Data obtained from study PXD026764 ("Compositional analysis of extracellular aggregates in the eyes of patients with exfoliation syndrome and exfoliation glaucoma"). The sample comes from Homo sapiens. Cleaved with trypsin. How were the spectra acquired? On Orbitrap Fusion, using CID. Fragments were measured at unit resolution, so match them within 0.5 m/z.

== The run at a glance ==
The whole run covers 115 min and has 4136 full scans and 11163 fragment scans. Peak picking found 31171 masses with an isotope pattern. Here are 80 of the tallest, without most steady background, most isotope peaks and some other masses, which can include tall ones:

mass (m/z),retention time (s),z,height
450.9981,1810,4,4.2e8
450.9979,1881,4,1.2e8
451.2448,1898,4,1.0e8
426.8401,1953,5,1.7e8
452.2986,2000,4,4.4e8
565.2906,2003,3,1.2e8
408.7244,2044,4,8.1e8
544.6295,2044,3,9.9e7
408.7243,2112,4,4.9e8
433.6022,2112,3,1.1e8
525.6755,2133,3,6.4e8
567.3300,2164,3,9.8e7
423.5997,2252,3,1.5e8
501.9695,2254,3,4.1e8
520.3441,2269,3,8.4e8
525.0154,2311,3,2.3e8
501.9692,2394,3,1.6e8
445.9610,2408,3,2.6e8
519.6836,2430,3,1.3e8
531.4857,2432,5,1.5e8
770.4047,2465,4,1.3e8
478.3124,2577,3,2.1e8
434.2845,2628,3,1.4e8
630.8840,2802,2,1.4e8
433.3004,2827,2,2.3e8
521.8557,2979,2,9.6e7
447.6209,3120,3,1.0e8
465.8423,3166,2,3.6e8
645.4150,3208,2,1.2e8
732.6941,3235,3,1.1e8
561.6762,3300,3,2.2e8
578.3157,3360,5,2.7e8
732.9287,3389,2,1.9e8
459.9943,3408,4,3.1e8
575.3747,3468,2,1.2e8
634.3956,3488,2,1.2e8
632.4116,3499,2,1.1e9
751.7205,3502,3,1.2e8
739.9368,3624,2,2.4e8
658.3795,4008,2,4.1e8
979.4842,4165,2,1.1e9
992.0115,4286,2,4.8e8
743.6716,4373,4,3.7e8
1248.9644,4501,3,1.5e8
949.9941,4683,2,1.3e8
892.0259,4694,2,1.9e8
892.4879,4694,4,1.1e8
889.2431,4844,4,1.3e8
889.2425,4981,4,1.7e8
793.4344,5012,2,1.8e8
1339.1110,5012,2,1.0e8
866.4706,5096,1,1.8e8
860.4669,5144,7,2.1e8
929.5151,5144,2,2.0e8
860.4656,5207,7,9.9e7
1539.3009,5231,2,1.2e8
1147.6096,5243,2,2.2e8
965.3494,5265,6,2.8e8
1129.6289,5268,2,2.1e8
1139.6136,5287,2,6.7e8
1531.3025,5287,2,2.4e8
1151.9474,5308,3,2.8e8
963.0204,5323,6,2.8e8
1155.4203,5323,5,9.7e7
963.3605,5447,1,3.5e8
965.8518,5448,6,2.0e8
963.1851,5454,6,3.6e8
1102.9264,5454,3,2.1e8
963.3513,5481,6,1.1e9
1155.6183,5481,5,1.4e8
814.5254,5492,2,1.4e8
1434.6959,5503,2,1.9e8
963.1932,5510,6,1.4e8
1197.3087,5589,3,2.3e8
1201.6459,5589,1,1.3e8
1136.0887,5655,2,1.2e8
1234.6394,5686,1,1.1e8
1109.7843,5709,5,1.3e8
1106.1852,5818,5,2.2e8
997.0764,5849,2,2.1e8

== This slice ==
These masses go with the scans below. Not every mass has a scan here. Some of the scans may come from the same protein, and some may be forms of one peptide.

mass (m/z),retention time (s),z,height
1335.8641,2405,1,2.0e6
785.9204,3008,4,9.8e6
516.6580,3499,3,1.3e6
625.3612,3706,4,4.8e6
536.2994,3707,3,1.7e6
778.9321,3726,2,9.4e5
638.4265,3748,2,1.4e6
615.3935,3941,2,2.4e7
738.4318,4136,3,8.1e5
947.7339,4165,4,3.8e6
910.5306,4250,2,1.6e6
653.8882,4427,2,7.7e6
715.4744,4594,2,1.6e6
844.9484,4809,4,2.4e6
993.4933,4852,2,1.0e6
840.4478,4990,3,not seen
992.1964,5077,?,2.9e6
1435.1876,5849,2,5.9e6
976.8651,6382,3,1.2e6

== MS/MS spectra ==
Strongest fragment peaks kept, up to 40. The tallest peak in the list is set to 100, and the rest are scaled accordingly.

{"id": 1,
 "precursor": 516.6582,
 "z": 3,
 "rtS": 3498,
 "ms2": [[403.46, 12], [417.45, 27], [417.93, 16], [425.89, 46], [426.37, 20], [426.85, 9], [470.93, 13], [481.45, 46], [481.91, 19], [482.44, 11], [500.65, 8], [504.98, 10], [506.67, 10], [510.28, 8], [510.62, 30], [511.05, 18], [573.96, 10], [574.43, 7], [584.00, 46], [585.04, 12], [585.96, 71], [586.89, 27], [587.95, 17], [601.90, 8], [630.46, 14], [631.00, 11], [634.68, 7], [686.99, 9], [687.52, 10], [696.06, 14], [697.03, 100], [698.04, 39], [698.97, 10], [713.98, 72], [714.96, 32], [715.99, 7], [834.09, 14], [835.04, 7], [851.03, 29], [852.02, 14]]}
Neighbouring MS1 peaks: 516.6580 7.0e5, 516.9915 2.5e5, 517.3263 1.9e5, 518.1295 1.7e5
Peptide call: [TMT6plex]-LQILHQGQLLR
Probability: 99%
Protein: Chordin (CHRD, Q9H2X0)
Fragment matches: 425.89 [y7^2] | 470.93 [b2] | 481.45 [b6^2] | 573.96 [b8^2] | 584.00 [b3] | 585.04 [b3 M+1] | 585.96 [y5] | 586.89 [y5 M+1] | 630.46 [b9^2] | 686.99 [b10^2] | 697.03 [b4] | 698.04 [b4 M+1] | 713.98 [y6] | 714.96 [y6 M+1] | 834.09 [b5] | 835.04 [b5 M+1] | 851.03 [y7] | 852.02 [y7 M+1]

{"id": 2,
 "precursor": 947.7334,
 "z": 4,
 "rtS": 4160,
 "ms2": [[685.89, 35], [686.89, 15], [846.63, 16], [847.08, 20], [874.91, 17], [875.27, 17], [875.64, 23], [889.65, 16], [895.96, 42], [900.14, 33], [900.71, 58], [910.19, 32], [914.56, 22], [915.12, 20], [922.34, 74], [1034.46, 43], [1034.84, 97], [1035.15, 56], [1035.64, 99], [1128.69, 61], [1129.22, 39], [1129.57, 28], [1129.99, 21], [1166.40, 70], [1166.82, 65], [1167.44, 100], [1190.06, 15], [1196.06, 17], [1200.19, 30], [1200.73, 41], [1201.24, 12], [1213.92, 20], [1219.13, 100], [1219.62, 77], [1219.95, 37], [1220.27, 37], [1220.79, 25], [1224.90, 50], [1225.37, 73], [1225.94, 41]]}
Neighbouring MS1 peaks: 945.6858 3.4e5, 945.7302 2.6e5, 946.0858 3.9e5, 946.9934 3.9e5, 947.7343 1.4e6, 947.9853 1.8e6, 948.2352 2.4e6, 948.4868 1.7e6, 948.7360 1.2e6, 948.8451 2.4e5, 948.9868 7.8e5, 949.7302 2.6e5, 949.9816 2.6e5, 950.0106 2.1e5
Peptide call: not identified

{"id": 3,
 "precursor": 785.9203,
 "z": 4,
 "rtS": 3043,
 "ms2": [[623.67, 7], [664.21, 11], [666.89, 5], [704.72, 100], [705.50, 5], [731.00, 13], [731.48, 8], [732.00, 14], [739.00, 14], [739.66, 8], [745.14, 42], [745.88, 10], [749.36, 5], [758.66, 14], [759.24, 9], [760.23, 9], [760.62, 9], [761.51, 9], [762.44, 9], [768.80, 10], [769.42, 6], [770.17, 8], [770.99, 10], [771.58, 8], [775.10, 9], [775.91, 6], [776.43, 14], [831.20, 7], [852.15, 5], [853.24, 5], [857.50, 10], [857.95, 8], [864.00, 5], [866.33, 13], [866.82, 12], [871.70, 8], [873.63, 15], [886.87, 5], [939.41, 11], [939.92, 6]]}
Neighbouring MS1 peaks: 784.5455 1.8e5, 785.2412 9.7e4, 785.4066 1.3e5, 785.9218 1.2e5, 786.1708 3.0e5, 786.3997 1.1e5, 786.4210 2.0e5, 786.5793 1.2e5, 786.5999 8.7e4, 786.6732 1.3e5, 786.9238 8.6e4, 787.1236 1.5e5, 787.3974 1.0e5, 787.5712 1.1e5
Peptide call: none found

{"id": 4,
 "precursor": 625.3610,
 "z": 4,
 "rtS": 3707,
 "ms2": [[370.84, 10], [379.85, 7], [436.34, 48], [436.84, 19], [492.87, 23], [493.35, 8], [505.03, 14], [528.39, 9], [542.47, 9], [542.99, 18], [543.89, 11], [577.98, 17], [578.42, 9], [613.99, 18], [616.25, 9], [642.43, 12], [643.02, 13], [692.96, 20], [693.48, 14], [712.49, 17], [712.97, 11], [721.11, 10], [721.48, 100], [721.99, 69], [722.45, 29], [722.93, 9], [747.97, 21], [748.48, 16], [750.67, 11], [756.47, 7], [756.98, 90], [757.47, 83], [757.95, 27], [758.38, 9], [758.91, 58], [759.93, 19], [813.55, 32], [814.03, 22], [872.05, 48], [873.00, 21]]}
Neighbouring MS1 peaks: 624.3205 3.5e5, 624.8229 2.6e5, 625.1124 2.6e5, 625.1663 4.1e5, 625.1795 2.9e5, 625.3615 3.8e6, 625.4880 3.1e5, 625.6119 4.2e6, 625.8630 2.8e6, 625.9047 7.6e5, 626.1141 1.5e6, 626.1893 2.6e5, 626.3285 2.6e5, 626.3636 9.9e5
Peptide call: ISMPDVDLHM[Oxidation]K[TMT6plex]GPK[TMT6plex]VK[TMT6plex]
Probability: 30%
Close rivals: anything else, probability 70%
Protein: Neuroblast differentiation-associated protein AHNAK (AHNAK, Q09666), if the peptide is right
Fragment matches: 379.85 [b7^2] | 436.34 [b8^2] | 505.03 [b9^2 or b11^3] | 578.42 [b10^2] | 756.98 [b11^2]

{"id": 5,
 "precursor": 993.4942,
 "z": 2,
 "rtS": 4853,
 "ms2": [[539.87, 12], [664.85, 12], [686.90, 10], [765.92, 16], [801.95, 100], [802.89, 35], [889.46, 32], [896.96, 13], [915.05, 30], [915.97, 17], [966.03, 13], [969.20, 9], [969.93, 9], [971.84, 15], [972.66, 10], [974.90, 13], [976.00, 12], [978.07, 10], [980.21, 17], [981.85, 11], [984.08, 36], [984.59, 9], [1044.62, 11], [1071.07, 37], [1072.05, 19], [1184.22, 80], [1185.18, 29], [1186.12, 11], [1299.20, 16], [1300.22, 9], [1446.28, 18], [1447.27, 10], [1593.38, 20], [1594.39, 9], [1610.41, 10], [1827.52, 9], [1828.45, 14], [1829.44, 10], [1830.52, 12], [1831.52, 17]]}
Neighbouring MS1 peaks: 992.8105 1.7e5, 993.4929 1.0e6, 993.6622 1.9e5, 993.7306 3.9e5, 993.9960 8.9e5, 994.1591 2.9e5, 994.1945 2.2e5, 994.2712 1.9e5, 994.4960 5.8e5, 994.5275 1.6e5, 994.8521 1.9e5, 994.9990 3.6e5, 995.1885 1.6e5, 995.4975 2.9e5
Peptide call: [TMT6plex]-YFFN[Deamidated]LSSMTC[Carbamidomethyl]EK[TMT6plex]
Probability: 99%
Protein: Tissue factor pathway inhibitor 2 (TFPI2, P48307)
Fragment matches: 539.87 [b2] | 664.85 [y3] | 686.90 [b3] | 765.92 [y4] | 801.95 [b4] | 802.89 [b4 M+1] | 896.96 [y5] | 915.05 [b5] | 915.97 [b5 M+1] | 966.03 [y6-H2O] | 1071.07 [y7] | 1072.05 [y7 M+1] | 1184.22 [y8] | 1185.18 [y8 M+1] | 1299.20 [y9] | 1300.22 [y9 M+1] | 1446.28 [y10] | 1447.27 [y10 M+1] | 1593.38 [y11] | 1594.39 [y11 M+1] | 1610.41 [b11]

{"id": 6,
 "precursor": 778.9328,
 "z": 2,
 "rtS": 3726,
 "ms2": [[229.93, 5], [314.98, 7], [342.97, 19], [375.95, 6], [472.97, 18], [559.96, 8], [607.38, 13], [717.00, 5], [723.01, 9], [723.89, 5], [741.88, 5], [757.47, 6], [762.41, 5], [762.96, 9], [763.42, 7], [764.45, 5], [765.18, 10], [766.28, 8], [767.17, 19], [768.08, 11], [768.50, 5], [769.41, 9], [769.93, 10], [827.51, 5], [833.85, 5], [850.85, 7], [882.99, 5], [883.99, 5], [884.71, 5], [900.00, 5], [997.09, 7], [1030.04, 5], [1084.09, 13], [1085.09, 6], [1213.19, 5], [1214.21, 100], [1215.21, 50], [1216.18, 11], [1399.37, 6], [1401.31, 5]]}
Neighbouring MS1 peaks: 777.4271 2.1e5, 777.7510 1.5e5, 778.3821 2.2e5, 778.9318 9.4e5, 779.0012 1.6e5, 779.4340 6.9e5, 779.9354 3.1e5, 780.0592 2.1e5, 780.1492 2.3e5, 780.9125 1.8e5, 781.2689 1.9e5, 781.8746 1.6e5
Peptide call: [TMT6plex]-IPSFC[Carbamidomethyl]YSPK[TMT6plex]
Probability: 99%
Protein: Tissue factor pathway inhibitor 2 (TFPI2, P48307)
Fragment matches: 314.98 [a1] | 342.97 [b1] | 375.95 [y1] | 472.97 [y2] | 559.96 [y3] | 607.38 [y8^2] | 723.01 [y4] | 723.89 [y4 M+1] | 882.99 [y5] | 997.09 [b6] | 1030.04 [y6] | 1084.09 [b7] | 1085.09 [b7 M+1] | 1214.21 [y8] | 1215.21 [y8 M+1]

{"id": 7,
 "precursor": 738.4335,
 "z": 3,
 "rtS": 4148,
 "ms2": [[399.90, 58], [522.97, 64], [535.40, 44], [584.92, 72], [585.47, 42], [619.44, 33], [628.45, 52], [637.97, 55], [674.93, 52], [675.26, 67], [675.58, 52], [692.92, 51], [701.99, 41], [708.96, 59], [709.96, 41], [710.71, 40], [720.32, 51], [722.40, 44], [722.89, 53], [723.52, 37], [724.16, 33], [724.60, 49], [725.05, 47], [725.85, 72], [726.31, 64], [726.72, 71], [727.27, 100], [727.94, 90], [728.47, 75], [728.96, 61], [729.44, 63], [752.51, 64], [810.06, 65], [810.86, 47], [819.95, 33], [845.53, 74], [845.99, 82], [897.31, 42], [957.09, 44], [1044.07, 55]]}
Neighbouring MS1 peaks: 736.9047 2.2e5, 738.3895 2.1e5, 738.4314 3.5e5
Peptide call: [TMT6plex]-K[TMT6plex]PDGTLVSFTADFK[TMT6plex]
Probability: 95%
Protein: Out at first protein homolog (OAF, Q86UD1)
Fragment matches: 522.97 [y2] | 584.92 [b7^2] | 628.45 [y9^2 or b8^2] | 637.97 [y3] | 701.99 [b9^2] | 708.96 [y4] | 752.51 [b10^2] | 810.06 [y5] | 845.99 [b12^2] | 957.09 [y6] | 1044.07 [y7]

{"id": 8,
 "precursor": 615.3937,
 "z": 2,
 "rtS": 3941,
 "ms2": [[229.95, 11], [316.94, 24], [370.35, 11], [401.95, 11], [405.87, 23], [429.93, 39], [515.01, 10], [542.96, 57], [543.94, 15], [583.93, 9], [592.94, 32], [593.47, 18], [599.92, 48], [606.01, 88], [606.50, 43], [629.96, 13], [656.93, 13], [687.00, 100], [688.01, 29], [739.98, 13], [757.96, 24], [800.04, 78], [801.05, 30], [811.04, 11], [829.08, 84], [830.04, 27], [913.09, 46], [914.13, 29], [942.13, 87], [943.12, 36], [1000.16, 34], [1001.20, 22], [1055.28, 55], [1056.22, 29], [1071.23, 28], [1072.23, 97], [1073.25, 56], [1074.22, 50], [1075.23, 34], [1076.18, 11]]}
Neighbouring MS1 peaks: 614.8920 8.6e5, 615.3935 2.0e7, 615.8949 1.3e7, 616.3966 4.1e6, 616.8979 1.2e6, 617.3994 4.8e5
Peptide call: [TMT6plex]-SLLGGTALLR
Probability: 99%
Protein: Leucine-rich repeat, immunoglobulin-like domain and transmembrane domain-containing protein 1 (LRIT1, Q9P2V4)
Fragment matches: 316.94 [b1] | 401.95 [a2] | 429.93 [b2] | 515.01 [a3] | 542.96 [b3] | 543.94 [b3 M+1] | 599.92 [b4] | 606.01 [p-H2O^2] | 629.96 [y6] | 656.93 [b5] | 687.00 [y7] | 688.01 [y7 M+1] | 739.98 [b6-H2O] | 757.96 [b6] | 800.04 [y8] | 801.05 [y8 M+1] | 811.04 [b7-H2O] | 829.08 [b7] | 830.04 [b7 M+1] | 913.09 [y9] | 914.13 [y9 M+1] | 942.13 [b8] | 943.12 [b8 M+1] | 1055.28 [b9] | 1056.22 [b9 M+1]

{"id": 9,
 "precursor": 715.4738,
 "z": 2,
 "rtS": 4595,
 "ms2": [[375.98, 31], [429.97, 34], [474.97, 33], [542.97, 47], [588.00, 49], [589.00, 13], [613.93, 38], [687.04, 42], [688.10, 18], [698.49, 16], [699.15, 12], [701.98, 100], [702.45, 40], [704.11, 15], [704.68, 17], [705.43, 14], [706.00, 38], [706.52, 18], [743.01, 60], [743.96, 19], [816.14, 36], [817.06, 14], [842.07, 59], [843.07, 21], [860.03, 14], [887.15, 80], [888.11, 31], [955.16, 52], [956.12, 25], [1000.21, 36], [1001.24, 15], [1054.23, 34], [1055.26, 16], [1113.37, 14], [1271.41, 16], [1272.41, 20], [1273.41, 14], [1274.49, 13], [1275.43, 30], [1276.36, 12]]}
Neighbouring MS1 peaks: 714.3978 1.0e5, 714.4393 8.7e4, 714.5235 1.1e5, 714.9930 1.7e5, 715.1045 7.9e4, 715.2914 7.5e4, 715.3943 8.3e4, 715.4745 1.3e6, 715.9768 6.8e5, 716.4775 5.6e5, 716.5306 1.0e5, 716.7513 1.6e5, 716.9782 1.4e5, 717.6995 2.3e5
Peptide call: [TMT6plex]-SLIAEVLVK[TMT6plex]
Probability: 99%
Protein: Secretoglobin family 1D member 2 (SCGB1D2, O95969)
Fragment matches: 375.98 [y1] | 429.97 [b2] | 474.97 [y2] | 542.97 [b3] | 588.00 [y3] | 589.00 [y3 M+1] | 613.93 [b4] | 687.04 [y4] | 688.10 [y4 M+1] | 706.00 [p-H2O^2] | 743.01 [b5] | 743.96 [b5 M+1] | 816.14 [y5] | 817.06 [y5 M+1] | 842.07 [b6] | 843.07 [b6 M+1] | 887.15 [y6] | 888.11 [y6 M+1] | 955.16 [b7] | 956.12 [b7 M+1] | 1000.21 [y7] | 1001.24 [y7 M+1] | 1054.23 [b8] | 1055.26 [b8 M+1] | 1113.37 [y8]

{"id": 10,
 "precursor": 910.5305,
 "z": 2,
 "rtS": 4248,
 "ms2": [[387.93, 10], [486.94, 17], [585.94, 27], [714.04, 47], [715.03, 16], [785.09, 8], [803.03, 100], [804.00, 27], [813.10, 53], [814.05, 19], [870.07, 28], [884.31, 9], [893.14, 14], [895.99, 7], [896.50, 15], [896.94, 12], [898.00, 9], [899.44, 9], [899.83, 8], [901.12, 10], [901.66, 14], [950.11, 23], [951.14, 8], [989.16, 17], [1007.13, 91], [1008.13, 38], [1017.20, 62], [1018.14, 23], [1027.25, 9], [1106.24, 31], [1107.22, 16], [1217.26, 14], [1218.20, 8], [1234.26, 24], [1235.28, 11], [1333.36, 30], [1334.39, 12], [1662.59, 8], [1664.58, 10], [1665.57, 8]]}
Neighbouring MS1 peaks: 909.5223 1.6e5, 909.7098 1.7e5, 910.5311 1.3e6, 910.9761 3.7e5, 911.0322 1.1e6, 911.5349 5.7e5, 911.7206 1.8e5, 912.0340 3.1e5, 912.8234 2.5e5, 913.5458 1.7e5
Peptide call: [TMT6plex]-ASVVQVGFPC[Carbamidomethyl]LGK[TMT6plex]
Probability: 99%
Protein: Wnt inhibitory factor 1 (WIF1, Q9Y5W5)
Fragment matches: 387.93 [b2] | 486.94 [b3] | 585.94 [b4] | 714.04 [b5] | 715.03 [b5 M+1] | 803.03 [y5] | 804.00 [y5 M+1] | 813.10 [b6] | 814.05 [b6 M+1] | 870.07 [b7] | 901.12 [p-H2O^2] | 950.11 [y6] | 951.14 [y6 M+1] | 989.16 [y7-H2O or a8] | 1007.13 [y7] | 1008.13 [y7 M+1] | 1017.20 [b8] | 1018.14 [b8 M+1] | 1106.24 [y8] | 1107.22 [y8 M+1] | 1217.26 [y9-NH3] | 1218.20 [y9-NH3 M+1] | 1234.26 [y9] | 1235.28 [y9 M+1] | 1333.36 [y10] | 1334.39 [y10 M+1]

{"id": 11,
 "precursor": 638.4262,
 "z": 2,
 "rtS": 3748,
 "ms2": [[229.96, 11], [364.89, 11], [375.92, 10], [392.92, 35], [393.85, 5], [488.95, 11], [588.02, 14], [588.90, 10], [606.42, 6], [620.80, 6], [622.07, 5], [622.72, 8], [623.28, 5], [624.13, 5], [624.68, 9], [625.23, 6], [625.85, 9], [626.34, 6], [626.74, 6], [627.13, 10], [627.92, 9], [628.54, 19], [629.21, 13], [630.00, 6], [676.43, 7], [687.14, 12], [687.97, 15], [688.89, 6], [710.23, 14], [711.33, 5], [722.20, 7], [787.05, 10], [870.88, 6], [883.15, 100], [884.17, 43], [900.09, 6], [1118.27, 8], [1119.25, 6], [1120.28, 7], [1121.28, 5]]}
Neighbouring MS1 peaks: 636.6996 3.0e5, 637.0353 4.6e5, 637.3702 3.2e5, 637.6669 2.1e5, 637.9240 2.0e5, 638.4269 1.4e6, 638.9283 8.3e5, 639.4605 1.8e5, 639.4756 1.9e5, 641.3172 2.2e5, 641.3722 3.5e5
Peptide call: [TMT6plex]-YPVVVIK[TMT6plex]
Probability: 95%
Protein: Carbohydrate sulfotransferase 7 (CHST7, Q9NS84)
Fragment matches: 364.89 [a1] | 375.92 [y1] | 392.92 [b1] | 393.85 [b1 M+1] | 488.95 [y2] | 588.02 [y3] | 629.21 [p-H2O^2] | 687.14 [y4] | 687.97 [b4] | 688.89 [b4 M+1] | 787.05 [b5] | 883.15 [y6] | 884.17 [y6 M+1] | 900.09 [b6]

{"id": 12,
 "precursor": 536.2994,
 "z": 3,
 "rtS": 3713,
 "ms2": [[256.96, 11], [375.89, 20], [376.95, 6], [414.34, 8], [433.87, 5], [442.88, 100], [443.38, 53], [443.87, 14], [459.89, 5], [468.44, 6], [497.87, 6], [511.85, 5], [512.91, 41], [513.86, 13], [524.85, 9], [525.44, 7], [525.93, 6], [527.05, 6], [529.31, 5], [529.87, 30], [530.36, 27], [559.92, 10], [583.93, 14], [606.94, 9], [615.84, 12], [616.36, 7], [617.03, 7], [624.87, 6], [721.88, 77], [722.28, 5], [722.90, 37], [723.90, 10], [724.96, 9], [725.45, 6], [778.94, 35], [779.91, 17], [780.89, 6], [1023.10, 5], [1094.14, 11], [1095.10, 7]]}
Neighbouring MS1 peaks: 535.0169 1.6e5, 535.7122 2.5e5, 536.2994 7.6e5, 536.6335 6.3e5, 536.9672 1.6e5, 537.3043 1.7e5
Peptide call: [TMT6plex]-MVFN[Deamidated]GPFAHK[TMT6plex]
Probability: 95%
Protein: Semaphorin-3F (SEMA3F, Q13275)
Fragment matches: 256.96 [y2^2] | 375.89 [y1] | 376.95 [y1 M+1] | 414.34 [y5^2] | 442.88 [y6^2] | 459.89 [b2] | 511.85 [b7^2] | 512.91 [y2] | 513.86 [y2 M+1] | 529.87 [p-H2O^3] | 583.93 [y3] | 606.94 [b3] | 615.84 [b9^2] | 721.88 [b4] | 778.94 [b5] | 779.91 [b5 M+1] | 1023.10 [b7] | 1094.14 [b8] | 1095.10 [b8 M+1]

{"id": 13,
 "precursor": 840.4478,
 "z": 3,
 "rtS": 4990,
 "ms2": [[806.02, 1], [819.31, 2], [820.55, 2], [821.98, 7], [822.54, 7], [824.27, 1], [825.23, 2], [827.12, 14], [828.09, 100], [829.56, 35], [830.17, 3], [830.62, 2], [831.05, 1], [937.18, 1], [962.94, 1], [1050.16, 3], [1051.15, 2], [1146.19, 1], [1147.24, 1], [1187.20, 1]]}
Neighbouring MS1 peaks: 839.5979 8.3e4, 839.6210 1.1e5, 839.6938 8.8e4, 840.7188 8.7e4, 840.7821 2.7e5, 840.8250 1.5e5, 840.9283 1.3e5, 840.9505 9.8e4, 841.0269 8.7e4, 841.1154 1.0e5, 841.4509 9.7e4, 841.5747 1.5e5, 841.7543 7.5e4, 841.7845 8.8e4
Peptide call: [TMT6plex]-LSFQELQAWHGLQTFSLER
Probability: 60%
Close rivals: anything else, probability 40%
Protein: Semaphorin-3B (SEMA3B, Q13214), if the peptide is right
Fragment matches: 820.55 [b12^2] | 1050.16 [y9] | 1051.15 [y9 M+1]

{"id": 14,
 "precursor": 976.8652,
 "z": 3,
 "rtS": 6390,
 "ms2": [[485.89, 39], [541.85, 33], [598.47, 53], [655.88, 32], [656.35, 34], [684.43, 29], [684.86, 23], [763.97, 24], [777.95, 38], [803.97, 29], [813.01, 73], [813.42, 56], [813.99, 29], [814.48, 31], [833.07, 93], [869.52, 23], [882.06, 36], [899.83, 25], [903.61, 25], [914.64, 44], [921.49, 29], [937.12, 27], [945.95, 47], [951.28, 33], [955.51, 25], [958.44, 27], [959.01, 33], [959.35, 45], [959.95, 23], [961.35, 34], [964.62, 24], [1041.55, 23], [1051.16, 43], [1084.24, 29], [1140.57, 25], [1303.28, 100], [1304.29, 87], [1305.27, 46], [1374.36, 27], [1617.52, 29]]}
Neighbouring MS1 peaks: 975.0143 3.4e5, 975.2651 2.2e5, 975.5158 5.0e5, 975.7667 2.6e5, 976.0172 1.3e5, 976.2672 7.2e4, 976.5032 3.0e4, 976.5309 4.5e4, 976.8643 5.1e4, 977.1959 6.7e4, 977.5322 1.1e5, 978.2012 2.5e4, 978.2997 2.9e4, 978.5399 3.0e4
Peptide call: [TMT6plex]-LYDLVHLLDGWAPN[Deamidated]LAFIETELR
Probability: 55%
Close rivals: anything else, probability 45%
Protein: Leucine-rich repeat, immunoglobulin-like domain and transmembrane domain-containing protein 1 (LRIT1, Q9P2V4), if the peptide is right
Fragment matches: 485.89 [b6^2] | 598.47 [b8^2] | 656.35 [b9^2] | 684.43 [b10^2] | 763.97 [y20-H2O^3] | 777.95 [b11^2] | 813.01 [b12^2] | 833.07 [b5] | 1303.28 [y11] | 1304.29 [y11 M+1] | 1374.36 [y12] | 1617.52 [y14]

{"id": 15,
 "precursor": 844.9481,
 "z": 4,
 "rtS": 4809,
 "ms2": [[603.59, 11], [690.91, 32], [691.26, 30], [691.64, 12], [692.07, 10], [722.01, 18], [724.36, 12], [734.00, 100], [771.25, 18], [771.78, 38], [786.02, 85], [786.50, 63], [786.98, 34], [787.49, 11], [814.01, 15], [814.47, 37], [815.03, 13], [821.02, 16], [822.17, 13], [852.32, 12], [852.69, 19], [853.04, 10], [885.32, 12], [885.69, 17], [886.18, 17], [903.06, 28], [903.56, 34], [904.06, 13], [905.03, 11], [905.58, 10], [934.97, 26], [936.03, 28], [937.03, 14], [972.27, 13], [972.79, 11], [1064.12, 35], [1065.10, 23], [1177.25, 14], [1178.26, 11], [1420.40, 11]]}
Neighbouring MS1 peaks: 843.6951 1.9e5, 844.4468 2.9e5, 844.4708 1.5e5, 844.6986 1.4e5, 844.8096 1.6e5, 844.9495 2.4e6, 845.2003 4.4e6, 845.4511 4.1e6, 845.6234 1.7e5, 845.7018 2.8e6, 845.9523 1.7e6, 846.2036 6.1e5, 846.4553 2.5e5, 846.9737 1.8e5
Peptide call: [TMT6plex]-ARLVC[Carbamidomethyl]SVPGVEGDTHFDQLQDVFLLSSR as its M+2 isotope
Probability: 40%
Close rivals: anything else, probability 60%
Protein: Semaphorin-3B (SEMA3B, Q13214), if the peptide is right
Fragment matches: 722.01 [y6] | 821.02 [y7] | 852.69 [y14^2] | 903.56 [y15^2] | 936.03 [y8] | 937.03 [y8 M+1] | 1064.12 [y9] | 1065.10 [y9 M+1] | 1177.25 [y10] | 1178.26 [y10 M+1] | 1420.40 [y12]

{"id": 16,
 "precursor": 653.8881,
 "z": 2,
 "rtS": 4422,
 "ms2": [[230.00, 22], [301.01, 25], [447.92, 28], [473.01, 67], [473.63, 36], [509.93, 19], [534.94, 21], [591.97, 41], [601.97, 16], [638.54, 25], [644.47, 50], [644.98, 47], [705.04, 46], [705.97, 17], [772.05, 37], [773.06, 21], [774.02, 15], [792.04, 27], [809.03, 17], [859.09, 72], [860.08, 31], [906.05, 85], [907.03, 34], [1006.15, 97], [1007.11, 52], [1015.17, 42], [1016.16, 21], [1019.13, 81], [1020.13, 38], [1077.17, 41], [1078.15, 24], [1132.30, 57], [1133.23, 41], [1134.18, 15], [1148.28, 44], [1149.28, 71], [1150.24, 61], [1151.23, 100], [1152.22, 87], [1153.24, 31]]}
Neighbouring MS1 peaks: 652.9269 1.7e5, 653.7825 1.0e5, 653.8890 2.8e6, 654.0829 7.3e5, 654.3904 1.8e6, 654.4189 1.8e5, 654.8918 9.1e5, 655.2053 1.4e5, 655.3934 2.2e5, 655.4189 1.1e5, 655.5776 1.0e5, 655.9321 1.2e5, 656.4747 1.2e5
Peptide call: [TMT6plex]-AFSGLSNLLR
Probability: 98%
Protein: Leucine-rich repeat neuronal protein 2 (LRRN2, O75325)
Fragment matches: 447.92 [b2] | 534.94 [b3] | 591.97 [b4] | 601.97 [y5] | 644.47 [p-H2O^2] | 705.04 [b5] | 705.97 [b5 M+1] | 772.05 [y7] | 773.06 [y7 M+1] | 792.04 [b6] | 859.09 [y8] | 860.08 [y8 M+1] | 906.05 [b7] | 907.03 [b7 M+1] | 1006.15 [y9] | 1007.11 [y9 M+1] | 1019.13 [b8] | 1020.13 [b8 M+1] | 1132.30 [b9] | 1133.23 [b9 M+1]

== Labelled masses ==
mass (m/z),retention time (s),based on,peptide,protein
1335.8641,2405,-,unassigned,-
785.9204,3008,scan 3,unassigned,-
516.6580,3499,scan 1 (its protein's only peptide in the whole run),[TMT6plex]-LQILHQGQLLR,CHRD (rests on one peptide)
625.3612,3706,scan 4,ISMPDVDLHM[Oxidation]K[TMT6plex]GPK[TMT6plex]VK[TMT6plex] (only a guess),"AHNAK, if the peptide is right"
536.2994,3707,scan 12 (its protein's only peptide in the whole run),[TMT6plex]-MVFN[Deamidated]GPFAHK[TMT6plex],SEMA3F (rests on one peptide)
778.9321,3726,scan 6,[TMT6plex]-IPSFC[Carbamidomethyl]YSPK[TMT6plex],TFPI2
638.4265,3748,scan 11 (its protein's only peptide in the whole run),[TMT6plex]-YPVVVIK[TMT6plex],CHST7 (rests on one peptide)
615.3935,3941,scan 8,[TMT6plex]-SLLGGTALLR,LRIT1
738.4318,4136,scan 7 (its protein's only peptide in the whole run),[TMT6plex]-K[TMT6plex]PDGTLVSFTADFK[TMT6plex],OAF (rests on one peptide)
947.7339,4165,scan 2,unassigned,-
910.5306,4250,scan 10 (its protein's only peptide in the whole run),[TMT6plex]-ASVVQVGFPC[Carbamidomethyl]LGK[TMT6plex],WIF1 (rests on one peptide)
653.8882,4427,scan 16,[TMT6plex]-AFSGLSNLLR,LRRN2
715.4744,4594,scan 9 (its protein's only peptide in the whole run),[TMT6plex]-SLIAEVLVK[TMT6plex],SCGB1D2 (rests on one peptide)
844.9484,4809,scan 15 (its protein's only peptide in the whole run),[TMT6plex]-ARLVC[Carbamidomethyl]SVPGVEGDTHFDQLQDVFLLSSR as its M+2 isotope (only a guess),"SEMA3B, if the peptide is right (rests on one peptide)"
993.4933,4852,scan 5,[TMT6plex]-YFFN[Deamidated]LSSMTC[Carbamidomethyl]EK[TMT6plex],TFPI2
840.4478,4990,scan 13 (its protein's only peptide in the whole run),[TMT6plex]-LSFQELQAWHGLQTFSLER (uncertain),"SEMA3B, if the peptide is right (rests on one peptide)"
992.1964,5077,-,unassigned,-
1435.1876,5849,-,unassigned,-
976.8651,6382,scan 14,[TMT6plex]-LYDLVHLLDGWAPN[Deamidated]LAFIETELR (uncertain),"LRIT1, if the peptide is right"

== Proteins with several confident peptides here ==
- Scans 5 and 6: 2 peptides of Tissue factor pathway inhibitor 2 (TFPI2, P48307). These scans cover residues 113-124 and 154-162 of its 235 residues.